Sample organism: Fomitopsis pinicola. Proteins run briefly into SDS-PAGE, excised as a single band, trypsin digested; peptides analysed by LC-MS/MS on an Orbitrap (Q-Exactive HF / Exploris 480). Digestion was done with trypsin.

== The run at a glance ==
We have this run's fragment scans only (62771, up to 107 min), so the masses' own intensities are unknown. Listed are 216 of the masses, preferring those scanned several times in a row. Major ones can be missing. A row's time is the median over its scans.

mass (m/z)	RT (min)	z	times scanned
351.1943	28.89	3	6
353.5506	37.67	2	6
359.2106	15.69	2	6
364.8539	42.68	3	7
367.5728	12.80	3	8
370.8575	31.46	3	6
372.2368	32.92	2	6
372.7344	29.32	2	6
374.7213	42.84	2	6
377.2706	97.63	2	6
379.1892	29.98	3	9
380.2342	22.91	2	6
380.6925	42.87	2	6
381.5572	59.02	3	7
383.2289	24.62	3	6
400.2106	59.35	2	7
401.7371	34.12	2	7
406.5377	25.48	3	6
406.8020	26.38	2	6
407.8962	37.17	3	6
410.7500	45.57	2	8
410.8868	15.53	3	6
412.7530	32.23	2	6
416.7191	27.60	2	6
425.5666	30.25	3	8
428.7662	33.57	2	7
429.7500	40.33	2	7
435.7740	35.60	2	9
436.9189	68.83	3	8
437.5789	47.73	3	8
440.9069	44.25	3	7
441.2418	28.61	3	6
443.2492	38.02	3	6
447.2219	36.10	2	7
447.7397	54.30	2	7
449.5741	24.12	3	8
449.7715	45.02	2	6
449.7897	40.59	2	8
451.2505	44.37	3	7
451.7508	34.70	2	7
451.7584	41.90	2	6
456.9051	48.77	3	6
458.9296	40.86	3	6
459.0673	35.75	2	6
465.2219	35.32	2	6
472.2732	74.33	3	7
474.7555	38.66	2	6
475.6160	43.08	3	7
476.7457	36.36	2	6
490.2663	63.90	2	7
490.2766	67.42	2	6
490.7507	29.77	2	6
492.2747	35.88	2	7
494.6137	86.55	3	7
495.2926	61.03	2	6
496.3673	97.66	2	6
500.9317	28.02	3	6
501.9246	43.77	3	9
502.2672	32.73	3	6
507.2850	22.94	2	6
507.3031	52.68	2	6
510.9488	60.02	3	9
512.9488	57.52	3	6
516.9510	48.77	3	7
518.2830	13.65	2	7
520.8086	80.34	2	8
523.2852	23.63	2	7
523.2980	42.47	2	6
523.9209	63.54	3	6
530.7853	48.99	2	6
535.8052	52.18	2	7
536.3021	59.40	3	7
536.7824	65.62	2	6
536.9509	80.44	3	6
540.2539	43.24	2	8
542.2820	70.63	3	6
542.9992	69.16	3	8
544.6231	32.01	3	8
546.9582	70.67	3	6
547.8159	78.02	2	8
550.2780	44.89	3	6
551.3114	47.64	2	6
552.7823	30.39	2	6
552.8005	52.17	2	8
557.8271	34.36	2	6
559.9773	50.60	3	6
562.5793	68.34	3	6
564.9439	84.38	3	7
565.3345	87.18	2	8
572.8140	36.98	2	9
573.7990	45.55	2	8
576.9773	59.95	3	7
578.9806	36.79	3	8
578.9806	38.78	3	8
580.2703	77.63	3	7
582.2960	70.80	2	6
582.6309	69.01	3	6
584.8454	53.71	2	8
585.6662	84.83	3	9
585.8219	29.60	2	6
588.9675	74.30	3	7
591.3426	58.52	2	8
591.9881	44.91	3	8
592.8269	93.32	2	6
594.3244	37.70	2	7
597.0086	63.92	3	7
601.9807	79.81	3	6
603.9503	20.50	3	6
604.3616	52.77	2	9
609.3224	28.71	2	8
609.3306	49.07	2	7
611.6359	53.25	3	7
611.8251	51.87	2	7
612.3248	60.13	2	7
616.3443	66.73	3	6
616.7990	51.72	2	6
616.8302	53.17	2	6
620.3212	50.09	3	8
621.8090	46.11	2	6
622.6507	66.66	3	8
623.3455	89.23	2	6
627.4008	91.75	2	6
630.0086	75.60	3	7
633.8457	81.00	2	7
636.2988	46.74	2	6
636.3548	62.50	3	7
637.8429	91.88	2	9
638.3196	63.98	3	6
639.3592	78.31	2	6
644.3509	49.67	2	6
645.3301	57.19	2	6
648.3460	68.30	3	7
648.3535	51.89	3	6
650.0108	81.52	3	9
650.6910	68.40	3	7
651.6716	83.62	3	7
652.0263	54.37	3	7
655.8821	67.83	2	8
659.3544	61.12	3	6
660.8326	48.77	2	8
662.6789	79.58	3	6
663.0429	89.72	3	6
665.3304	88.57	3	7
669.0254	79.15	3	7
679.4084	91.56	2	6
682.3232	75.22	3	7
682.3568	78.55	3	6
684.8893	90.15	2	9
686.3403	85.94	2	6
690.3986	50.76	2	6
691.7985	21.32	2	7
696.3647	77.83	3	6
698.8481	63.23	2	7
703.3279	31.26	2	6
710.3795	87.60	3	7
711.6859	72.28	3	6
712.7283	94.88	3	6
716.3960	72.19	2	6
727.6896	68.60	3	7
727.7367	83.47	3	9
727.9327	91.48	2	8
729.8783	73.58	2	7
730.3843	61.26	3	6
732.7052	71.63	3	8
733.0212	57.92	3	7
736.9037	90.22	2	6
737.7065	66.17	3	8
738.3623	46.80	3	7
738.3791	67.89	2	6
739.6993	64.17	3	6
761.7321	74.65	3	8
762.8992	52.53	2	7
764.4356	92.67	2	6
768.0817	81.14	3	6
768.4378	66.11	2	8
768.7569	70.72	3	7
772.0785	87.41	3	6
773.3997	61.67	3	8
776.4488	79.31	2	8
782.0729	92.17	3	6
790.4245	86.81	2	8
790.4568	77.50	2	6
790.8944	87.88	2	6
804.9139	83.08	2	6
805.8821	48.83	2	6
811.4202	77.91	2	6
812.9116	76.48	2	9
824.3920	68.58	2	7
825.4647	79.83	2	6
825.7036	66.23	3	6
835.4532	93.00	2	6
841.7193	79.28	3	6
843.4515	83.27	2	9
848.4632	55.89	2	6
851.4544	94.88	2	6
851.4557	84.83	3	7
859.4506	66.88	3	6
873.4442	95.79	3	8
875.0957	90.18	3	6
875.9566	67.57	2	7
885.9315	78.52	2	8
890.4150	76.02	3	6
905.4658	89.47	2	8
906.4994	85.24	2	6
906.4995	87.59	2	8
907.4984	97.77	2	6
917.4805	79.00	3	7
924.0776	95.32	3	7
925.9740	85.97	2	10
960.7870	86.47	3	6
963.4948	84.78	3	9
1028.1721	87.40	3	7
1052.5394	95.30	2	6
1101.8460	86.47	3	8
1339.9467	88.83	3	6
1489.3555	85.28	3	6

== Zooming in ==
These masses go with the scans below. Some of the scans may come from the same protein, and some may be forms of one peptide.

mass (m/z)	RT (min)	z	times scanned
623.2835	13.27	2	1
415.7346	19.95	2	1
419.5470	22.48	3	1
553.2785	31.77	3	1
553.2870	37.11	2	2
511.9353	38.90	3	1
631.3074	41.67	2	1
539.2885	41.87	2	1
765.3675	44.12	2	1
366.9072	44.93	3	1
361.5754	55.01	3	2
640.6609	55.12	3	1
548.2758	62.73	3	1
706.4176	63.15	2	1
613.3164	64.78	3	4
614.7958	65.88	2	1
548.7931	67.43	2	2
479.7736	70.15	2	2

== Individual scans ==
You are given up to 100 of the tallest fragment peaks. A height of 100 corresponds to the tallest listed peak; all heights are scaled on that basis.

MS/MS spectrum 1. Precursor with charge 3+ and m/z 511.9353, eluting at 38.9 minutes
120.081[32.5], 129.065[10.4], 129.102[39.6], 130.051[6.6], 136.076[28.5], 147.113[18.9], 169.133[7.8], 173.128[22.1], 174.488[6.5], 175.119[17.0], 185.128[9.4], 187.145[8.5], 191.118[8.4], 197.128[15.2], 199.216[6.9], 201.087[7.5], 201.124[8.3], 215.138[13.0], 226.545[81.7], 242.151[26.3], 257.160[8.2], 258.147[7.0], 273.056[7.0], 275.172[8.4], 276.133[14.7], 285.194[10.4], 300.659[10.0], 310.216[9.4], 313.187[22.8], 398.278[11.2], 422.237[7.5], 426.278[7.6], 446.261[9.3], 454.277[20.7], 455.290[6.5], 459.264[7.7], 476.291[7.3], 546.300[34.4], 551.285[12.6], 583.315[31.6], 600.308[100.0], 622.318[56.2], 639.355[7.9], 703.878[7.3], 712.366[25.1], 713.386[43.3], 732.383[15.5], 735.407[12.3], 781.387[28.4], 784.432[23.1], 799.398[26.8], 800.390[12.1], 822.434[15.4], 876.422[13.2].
Shortlist:
* TRPVEESLAEFQK 99%
Source protein: glutamine--tRNA ligase (FOMPIDRAFT_1115624, S8FQS4, Fomitopsis schrenkii)
Marked peaks: F immonium at 120.081, y1-H2O at 129.102, y1 at 147.113, y2-H2O at 257.160, y2-NH3 at 258.147, y2 at 275.172, y3 at 422.237, b4 at 454.277, y4 at 551.285, b5 at 583.315, y5 at 622.318, b6 at 712.366, y6 at 735.407, b7-H2O at 781.387, b7 at 799.398, y7 at 822.434

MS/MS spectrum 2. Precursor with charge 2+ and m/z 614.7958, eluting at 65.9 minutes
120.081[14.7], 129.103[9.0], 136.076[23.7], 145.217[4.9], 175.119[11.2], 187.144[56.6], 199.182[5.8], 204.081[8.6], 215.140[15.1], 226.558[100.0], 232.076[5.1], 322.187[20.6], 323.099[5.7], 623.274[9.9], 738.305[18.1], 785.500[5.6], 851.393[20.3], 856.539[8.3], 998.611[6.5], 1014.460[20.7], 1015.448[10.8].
Shortlist:
* TLYIDADDFR 99%
Source protein: glutamine--tRNA ligase (FOMPIDRAFT_1115624, S8FQS4, Fomitopsis schrenkii)
Marked peaks: F immonium at 120.081, Y immonium at 136.076, y1 at 175.119, a2 at 187.144, b2 at 215.140, y2 at 322.187, y5 at 623.274, y6 at 738.305, y7 at 851.393, y8 at 1014.460

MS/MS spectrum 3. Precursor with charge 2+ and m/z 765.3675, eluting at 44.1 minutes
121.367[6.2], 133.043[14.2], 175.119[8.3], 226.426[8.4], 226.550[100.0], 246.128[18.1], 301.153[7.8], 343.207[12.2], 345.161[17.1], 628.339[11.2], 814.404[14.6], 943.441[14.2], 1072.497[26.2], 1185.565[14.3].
Shortlist:
* LAC(+57.02)LEEADGVEPAR 99%
Source protein: glutamine--tRNA ligase (FOMPIDRAFT_1115624, S8FQS4, Fomitopsis schrenkii)
Marked peaks: C(cam) immonium at 133.043, y1 at 175.119, y3 at 343.207, b3 at 345.161, y6 at 628.339, y8 at 814.404, y9 at 943.441, y10 at 1072.497, y11 at 1185.565

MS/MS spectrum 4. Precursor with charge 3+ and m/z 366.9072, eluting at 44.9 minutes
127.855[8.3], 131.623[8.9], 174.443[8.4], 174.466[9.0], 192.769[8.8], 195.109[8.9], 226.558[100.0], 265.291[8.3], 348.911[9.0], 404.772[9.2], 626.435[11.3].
Shortlist:
* LLM(+15.99)VLRPLK 60%
Source protein: glutamine--tRNA ligase (FOMPIDRAFT_1115624, S8FQS4, Fomitopsis schrenkii), if the peptide is right
Marked peaks: y5 at 626.435

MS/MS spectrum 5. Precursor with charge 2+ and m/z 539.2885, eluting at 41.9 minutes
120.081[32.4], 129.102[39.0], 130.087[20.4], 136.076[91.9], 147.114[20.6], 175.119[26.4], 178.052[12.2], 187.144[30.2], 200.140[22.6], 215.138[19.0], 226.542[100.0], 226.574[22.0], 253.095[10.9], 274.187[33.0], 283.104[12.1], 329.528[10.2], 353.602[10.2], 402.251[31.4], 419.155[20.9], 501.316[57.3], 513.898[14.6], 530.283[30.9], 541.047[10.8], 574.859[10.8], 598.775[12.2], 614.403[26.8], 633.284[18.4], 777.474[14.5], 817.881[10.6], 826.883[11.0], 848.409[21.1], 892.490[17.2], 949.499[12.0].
Shortlist:
* QGDYIVLNR 99%
Source protein: glutamine--tRNA ligase (FOMPIDRAFT_1115624, S8FQS4, Fomitopsis schrenkii)
Marked peaks: Y immonium at 136.076, y1 at 175.119, b3-H2O at 283.104, y3 at 402.251, y4 at 501.316, p-H2O^2 at 530.283, y5 at 614.403, y6 at 777.474, y7 at 892.490, y8 at 949.499

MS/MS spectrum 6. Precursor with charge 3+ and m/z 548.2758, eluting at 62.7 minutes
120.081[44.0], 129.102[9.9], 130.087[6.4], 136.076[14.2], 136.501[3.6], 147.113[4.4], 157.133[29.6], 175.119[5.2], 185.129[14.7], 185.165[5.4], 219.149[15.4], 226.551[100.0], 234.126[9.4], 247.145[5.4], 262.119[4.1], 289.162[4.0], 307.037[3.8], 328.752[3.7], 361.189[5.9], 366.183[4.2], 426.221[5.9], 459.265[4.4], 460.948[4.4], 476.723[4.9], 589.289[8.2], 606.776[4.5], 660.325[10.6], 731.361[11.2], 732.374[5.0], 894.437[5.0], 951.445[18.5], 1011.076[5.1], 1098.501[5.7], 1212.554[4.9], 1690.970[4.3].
Shortlist:
* AIFVNFGYAAYHGGR 99%
Source protein: glutamine--tRNA ligase (FOMPIDRAFT_1115624, S8FQS4, Fomitopsis schrenkii)
Marked peaks: F immonium at 120.081, Y immonium at 136.076, a2 at 157.133, y1 at 175.119, b2 at 185.129, int(FV-CO) at 219.149, int(NF-CO) at 234.126, int(FV) at 247.145, int(NF) at 262.119, y3 at 289.162, int(FVN) at 361.189, y7^2 at 366.183, y4 at 426.221, y5 at 589.289, y11^2 at 606.776, y6 at 660.325, y7 at 731.361, b7-NH3 at 732.374, y8 at 894.437, y9 at 951.445, y10 at 1098.501, y11 at 1212.554

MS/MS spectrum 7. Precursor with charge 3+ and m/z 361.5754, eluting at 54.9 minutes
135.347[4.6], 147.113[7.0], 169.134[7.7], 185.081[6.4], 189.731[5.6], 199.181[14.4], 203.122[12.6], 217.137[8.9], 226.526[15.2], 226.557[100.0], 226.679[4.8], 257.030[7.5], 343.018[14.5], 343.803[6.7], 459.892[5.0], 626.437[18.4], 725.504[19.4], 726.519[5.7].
Shortlist:
* LLMVLRPLK 90%
Source protein: glutamine--tRNA ligase (FOMPIDRAFT_1115624, S8FQS4, Fomitopsis schrenkii)
Marked peaks: y1 at 147.113, a2 at 199.181, y5 at 626.437, y6 at 725.504

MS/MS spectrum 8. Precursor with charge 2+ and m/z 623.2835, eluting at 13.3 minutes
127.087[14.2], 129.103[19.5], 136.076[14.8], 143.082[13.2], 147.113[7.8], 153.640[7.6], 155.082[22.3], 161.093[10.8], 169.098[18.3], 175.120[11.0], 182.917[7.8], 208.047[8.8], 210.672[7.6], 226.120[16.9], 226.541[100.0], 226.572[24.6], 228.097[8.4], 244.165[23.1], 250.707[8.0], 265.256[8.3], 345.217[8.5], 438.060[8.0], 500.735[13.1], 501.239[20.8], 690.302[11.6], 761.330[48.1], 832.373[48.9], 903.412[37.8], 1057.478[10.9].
Shortlist:
* STGPAAADDDTPK 99%
Source protein: glutamine--tRNA ligase (FOMPIDRAFT_1115624, S8FQS4, Fomitopsis schrenkii)
Marked peaks: int(GP-CO) at 127.087, y1-H2O at 129.103, int(AA) at 143.082, y1 at 147.113, int(GP) at 155.082, a2 at 161.093, int(PA) at 169.098, int(GPA) at 226.120, b3-H2O at 228.097, y2 at 244.165, y3 at 345.217, y10^2 at 500.735, y6 at 690.302, y7 at 761.330, y8 at 832.373, y9 at 903.412, y11 at 1057.478

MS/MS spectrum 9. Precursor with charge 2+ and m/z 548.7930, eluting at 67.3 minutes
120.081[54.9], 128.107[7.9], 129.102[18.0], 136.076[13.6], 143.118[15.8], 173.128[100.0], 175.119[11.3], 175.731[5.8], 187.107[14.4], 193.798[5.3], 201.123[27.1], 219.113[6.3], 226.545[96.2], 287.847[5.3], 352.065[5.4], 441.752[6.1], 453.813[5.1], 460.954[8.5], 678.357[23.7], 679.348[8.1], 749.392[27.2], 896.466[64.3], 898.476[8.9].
Shortlist:
* TVFAEGFLGR 85%
Source protein: glutamine--tRNA ligase (FOMPIDRAFT_1115624, S8FQS4, Fomitopsis schrenkii)
Marked peaks: F immonium at 120.081, a2 at 173.128, y1 at 175.119, b2 at 201.123, int(FA) at 219.113, y6 at 678.357, y7 at 749.392, y8 at 896.466

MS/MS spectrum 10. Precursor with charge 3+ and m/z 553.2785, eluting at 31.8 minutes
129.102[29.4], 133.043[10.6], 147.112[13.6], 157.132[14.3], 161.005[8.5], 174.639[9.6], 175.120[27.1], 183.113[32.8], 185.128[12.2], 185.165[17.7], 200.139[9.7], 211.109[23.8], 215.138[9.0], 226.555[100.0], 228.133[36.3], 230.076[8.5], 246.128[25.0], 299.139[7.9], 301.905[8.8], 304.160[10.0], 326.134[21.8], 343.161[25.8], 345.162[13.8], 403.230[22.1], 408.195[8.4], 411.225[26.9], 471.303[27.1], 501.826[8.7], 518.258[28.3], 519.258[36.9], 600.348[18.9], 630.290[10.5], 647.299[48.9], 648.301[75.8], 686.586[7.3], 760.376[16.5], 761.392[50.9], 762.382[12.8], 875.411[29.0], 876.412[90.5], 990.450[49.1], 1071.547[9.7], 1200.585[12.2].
Against scan 3, the neutral mass is about 128.09 Da heavier. Recurring here: that scan's b3. Moved by the same mass: scan 3's y3 to 471.303 (y4 here), y9 to 1071.547 (y10 here), y10 to 1200.585 (y11 here).
Shortlist:
* LAC(+57.02)LEEADGVEPARK 90%
Source protein: glutamine--tRNA ligase (FOMPIDRAFT_1115624, S8FQS4, Fomitopsis schrenkii)
Marked peaks: y1-H2O at 129.102, C(cam) immonium at 133.043, y1 at 147.112, a2 at 157.132, b2 at 185.128, b3 at 345.162, y4 at 471.303, y5 at 600.348, y10 at 1071.547, y11 at 1200.585
Probable co-eluting peptide: LNDIEDVER [z=2] - y1 at 175.120, b2 at 228.133, y2 at 304.160, b3 at 343.161, y3 at 403.230, y4 at 518.258, y5 at 647.299, y7 at 875.411

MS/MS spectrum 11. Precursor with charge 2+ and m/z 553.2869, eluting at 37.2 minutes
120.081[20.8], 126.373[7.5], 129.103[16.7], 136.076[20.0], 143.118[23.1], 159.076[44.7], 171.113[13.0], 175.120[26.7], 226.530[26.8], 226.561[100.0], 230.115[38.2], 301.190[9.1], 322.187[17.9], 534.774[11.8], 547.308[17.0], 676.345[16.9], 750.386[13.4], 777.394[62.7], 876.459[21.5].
Shortlist:
* TGAVTELVC(+57.02)R 99%
Source protein: glutamine--tRNA ligase (FOMPIDRAFT_1115624, S8FQS4, Fomitopsis schrenkii)
Marked peaks: int(AV-CO) at 143.118, b2 at 159.076, int(AV) at 171.113, y1 at 175.120, b3 at 230.115, y4 at 547.308, y5 at 676.345, y6 at 777.394, y7 at 876.459

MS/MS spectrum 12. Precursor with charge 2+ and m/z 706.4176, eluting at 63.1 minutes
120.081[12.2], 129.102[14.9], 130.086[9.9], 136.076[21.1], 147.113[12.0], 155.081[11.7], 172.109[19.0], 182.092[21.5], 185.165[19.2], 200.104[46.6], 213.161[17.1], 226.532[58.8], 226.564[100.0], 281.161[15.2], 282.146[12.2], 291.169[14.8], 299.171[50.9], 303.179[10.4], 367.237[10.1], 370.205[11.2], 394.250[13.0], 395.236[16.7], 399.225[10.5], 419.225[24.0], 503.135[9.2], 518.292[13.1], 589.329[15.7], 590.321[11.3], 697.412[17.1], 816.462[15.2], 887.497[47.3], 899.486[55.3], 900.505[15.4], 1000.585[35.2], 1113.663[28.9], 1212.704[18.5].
Shortlist:
* QAVLLANLAVQGSK 99%
Source protein: glutamine--tRNA ligase (FOMPIDRAFT_1115624, S8FQS4, Fomitopsis schrenkii)
Marked peaks: y1-H2O at 129.102, y1-NH3 at 130.086, y1 at 147.113, a2 at 172.109, b2-H2O at 182.092, int(VL-CO) at 185.165, b2 at 200.104, int(VL) at 213.161, b3-H2O at 281.161, b3-NH3 at 282.146, y3 at 291.169, b3 at 299.171, b4-H2O at 394.250, b4-NH3 at 395.236, y4 at 419.225, y5 at 518.292, y6 at 589.329, p-H2O^2 at 697.412, y8 at 816.462, y9 at 887.497, y10 at 1000.585, y11 at 1113.663

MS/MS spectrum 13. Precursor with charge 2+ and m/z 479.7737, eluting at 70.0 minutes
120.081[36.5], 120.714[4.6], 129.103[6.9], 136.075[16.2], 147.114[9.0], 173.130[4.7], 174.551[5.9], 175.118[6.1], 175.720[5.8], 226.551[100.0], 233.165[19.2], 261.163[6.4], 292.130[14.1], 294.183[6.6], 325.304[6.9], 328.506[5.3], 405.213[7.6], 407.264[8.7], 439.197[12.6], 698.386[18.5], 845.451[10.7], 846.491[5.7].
Shortlist:
* IFYQLFK 99%
Source protein: glutamine--tRNA ligase (FOMPIDRAFT_1115624, S8FQS4, Fomitopsis schrenkii)
Marked peaks: F immonium at 120.081, y1-H2O at 129.103, Y immonium at 136.075, y1 at 147.114, a2 at 233.165, b2 at 261.163, int(YQ) at 292.130, y2 at 294.183, int(YQL) at 405.213, y3 at 407.264, int(FYQ) at 439.197, y5 at 698.386, y6 at 845.451

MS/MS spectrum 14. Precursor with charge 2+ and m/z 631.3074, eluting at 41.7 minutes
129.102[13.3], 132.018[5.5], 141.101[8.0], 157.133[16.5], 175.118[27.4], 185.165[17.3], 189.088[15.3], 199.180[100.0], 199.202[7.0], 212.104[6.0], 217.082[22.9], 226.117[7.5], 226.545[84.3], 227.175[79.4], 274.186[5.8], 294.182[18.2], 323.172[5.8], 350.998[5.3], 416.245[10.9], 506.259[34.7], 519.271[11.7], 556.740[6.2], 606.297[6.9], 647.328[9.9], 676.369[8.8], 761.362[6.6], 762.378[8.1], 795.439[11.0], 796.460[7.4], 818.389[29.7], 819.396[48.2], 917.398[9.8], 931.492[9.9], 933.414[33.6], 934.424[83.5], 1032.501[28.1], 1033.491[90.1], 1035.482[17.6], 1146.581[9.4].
Shortlist:
* SENPSAAVPDFK 90%
Source protein: glutamine--tRNA ligase (FOMPIDRAFT_1115624, S8FQS4, Fomitopsis schrenkii)
Marked peaks: y1-H2O at 129.102, a2 at 189.088, b2 at 217.082, y2 at 294.182, y4 at 506.259, y6 at 676.369, y9 at 931.492

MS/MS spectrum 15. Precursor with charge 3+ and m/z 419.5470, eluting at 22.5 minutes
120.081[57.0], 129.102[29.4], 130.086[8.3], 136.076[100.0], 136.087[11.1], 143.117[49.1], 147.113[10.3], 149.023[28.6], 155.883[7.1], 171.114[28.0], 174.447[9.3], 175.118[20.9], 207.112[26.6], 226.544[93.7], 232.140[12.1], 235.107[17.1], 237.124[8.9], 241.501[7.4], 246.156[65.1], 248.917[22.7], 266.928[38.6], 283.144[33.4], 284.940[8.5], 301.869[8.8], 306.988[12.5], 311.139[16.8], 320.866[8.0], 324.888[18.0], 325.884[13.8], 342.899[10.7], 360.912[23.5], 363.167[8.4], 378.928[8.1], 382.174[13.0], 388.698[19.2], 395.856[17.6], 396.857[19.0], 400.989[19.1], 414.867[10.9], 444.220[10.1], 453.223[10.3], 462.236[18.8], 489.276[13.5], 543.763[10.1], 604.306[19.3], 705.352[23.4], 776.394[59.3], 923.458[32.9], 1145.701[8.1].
Shortlist:
* VAYFATDKDAR 99%
Source protein: glutamine--tRNA ligase (FOMPIDRAFT_1115624, S8FQS4, Fomitopsis schrenkii)
Marked peaks: F immonium at 120.081, Y immonium at 136.076, a2 at 143.117, b2 at 171.114, y1 at 175.118, int(AY-CO) at 207.112, int(AY) at 235.107, y2 at 246.156, int(YF-CO) at 283.144, int(YF) at 311.139, int(AYF) at 382.174, y7^2 at 388.698, y8-H2O^2 at 453.223, y8^2 at 462.236, y4 at 489.276, y9^2 at 543.763, y5 at 604.306, y6 at 705.352, y7 at 776.394, y8 at 923.458

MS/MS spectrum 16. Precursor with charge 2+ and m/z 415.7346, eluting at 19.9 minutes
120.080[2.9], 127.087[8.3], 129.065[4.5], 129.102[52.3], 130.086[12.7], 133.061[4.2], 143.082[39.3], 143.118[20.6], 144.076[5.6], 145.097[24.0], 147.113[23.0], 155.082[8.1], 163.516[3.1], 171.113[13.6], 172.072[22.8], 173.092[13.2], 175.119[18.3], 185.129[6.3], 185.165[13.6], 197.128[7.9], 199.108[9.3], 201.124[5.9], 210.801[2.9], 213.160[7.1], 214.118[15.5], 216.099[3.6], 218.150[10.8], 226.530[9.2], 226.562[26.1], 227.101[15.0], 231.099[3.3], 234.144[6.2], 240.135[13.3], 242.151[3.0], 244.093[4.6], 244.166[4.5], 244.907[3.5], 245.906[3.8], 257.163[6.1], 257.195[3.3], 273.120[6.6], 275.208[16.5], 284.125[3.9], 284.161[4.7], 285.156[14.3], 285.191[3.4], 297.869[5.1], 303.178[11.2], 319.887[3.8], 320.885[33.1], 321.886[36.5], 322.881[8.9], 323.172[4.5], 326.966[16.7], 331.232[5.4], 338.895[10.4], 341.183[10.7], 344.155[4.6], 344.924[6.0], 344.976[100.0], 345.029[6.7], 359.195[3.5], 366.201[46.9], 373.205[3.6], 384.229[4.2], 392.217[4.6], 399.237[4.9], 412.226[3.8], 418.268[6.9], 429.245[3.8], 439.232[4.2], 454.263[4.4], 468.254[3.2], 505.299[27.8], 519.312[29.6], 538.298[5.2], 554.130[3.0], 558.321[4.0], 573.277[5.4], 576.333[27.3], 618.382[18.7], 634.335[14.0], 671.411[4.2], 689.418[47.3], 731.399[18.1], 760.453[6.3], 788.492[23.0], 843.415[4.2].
Shortlist:
* VPELGTSK 90%
Source protein: glutamine--tRNA ligase (FOMPIDRAFT_1115624, S8FQS4, Fomitopsis schrenkii)
Marked peaks: y1-H2O at 129.102, y1-NH3 at 130.086, y1 at 147.113, b2 at 197.128, y2 at 234.144, y7^2 at 366.201, y4 at 392.217, y5 at 505.299, y6 at 634.335, y7 at 731.399
Probable co-eluting peptide: AAAVTSLAK [z=2] - b2 at 143.082, b3 at 214.118, y2 at 218.150, y3 at 331.232, y4 at 418.268, y5 at 519.312, y6 at 618.382, y7 at 689.418, y8 at 760.453

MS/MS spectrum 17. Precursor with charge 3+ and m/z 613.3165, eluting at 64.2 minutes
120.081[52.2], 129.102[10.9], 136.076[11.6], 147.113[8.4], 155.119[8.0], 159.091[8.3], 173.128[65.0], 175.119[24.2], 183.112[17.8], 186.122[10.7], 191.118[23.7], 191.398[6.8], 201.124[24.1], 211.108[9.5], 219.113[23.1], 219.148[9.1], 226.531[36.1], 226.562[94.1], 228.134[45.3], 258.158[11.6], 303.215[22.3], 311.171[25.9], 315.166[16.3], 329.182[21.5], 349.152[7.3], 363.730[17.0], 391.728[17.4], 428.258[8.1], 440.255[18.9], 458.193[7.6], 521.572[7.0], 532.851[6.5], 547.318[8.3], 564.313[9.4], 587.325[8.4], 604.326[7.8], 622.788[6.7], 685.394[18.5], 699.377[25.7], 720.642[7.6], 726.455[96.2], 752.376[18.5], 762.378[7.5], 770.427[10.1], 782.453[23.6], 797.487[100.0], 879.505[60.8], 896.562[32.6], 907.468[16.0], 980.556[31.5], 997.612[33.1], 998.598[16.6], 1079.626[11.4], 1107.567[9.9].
Shortlist:
* AFVQWVAEHAPSGSPVR 90%
Source protein: glutamine--tRNA ligase (FOMPIDRAFT_1115624, S8FQS4, Fomitopsis schrenkii)
Marked peaks: F immonium at 120.081, W immonium at 159.091, y1 at 175.119, y3^2 at 186.122, a2 at 191.118, b2 at 219.113, y4-H2O at 440.255, y7 at 699.377, y14-NH3^2 at 752.376, y8 at 770.427, y9 at 907.468, y11 at 1107.567
Probable co-eluting peptide: LNTVAPLEVIR [z=2] - b2 at 228.134, b3 at 329.182, y6 at 726.455, y7 at 797.487, y8 at 896.562, y9 at 997.612

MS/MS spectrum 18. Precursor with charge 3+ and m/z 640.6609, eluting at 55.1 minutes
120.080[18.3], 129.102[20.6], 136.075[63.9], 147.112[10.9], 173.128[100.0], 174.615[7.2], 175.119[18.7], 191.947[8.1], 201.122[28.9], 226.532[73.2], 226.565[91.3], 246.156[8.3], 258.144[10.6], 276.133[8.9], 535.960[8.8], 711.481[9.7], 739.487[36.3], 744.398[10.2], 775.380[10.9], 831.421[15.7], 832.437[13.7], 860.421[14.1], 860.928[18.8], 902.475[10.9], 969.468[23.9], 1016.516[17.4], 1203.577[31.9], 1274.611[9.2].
Shortlist:
* TVGLFQAPHPITC(+57.02)TSYK 90%
Source protein: glutamine--tRNA ligase (FOMPIDRAFT_1115624, S8FQS4, Fomitopsis schrenkii)
Marked peaks: F immonium at 120.080, y1-H2O at 129.102, Y immonium at 136.075, y1 at 147.112, a2 at 173.128, b2 at 201.122, b3 at 258.144, int(FQ) at 276.133, y13^2 at 775.380, y15^2 at 860.421, y15^2+i at 860.928, y8 at 969.468, y10 at 1203.577, y11 at 1274.611

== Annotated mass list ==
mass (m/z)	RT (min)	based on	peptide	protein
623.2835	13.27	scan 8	STGPAAADDDTPK	glutamine--tRNA ligase (S8FQS4)
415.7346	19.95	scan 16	VPELGTSK	glutamine--tRNA ligase (S8FQS4)
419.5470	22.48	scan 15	VAYFATDKDAR	glutamine--tRNA ligase (S8FQS4)
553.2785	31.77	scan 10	LAC(+57.02)LEEADGVEPARK	glutamine--tRNA ligase (S8FQS4)
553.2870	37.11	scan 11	TGAVTELVC(+57.02)R	glutamine--tRNA ligase (S8FQS4)
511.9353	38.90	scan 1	TRPVEESLAEFQK	glutamine--tRNA ligase (S8FQS4)
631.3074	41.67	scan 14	SENPSAAVPDFK	glutamine--tRNA ligase (S8FQS4)
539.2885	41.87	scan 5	QGDYIVLNR	glutamine--tRNA ligase (S8FQS4)
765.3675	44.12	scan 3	LAC(+57.02)LEEADGVEPAR	glutamine--tRNA ligase (S8FQS4)
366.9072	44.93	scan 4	LLM(+15.99)VLRPLK (uncertain)	glutamine--tRNA ligase (S8FQS4), if the peptide is right
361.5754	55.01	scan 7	LLMVLRPLK	glutamine--tRNA ligase (S8FQS4)
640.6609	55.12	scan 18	TVGLFQAPHPITC(+57.02)TSYK	glutamine--tRNA ligase (S8FQS4)
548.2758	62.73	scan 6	AIFVNFGYAAYHGGR	glutamine--tRNA ligase (S8FQS4)
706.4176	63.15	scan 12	QAVLLANLAVQGSK	glutamine--tRNA ligase (S8FQS4)
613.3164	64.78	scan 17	AFVQWVAEHAPSGSPVR	glutamine--tRNA ligase (S8FQS4)
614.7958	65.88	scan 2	TLYIDADDFR	glutamine--tRNA ligase (S8FQS4)
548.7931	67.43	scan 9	TVFAEGFLGR	glutamine--tRNA ligase (S8FQS4)
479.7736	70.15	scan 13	IFYQLFK	glutamine--tRNA ligase (S8FQS4)

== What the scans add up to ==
- Scans 1, 2, 3, 5, 6, 7, 8, 9, 10, 11, 12, 13, 14, 15, 16, 17 and 18: 17 peptides of glutamine--tRNA ligase (FOMPIDRAFT_1115624, S8FQS4, Fomitopsis schrenkii). These scans cover residues 58-71, 219-228, 273-287, 374-386, 568-576, 598-605, 611-620, 635-651, 656-665, 678-694, 700-718, 762-774 and 793-827 of its 839 residues. Scan 4 may belong here too.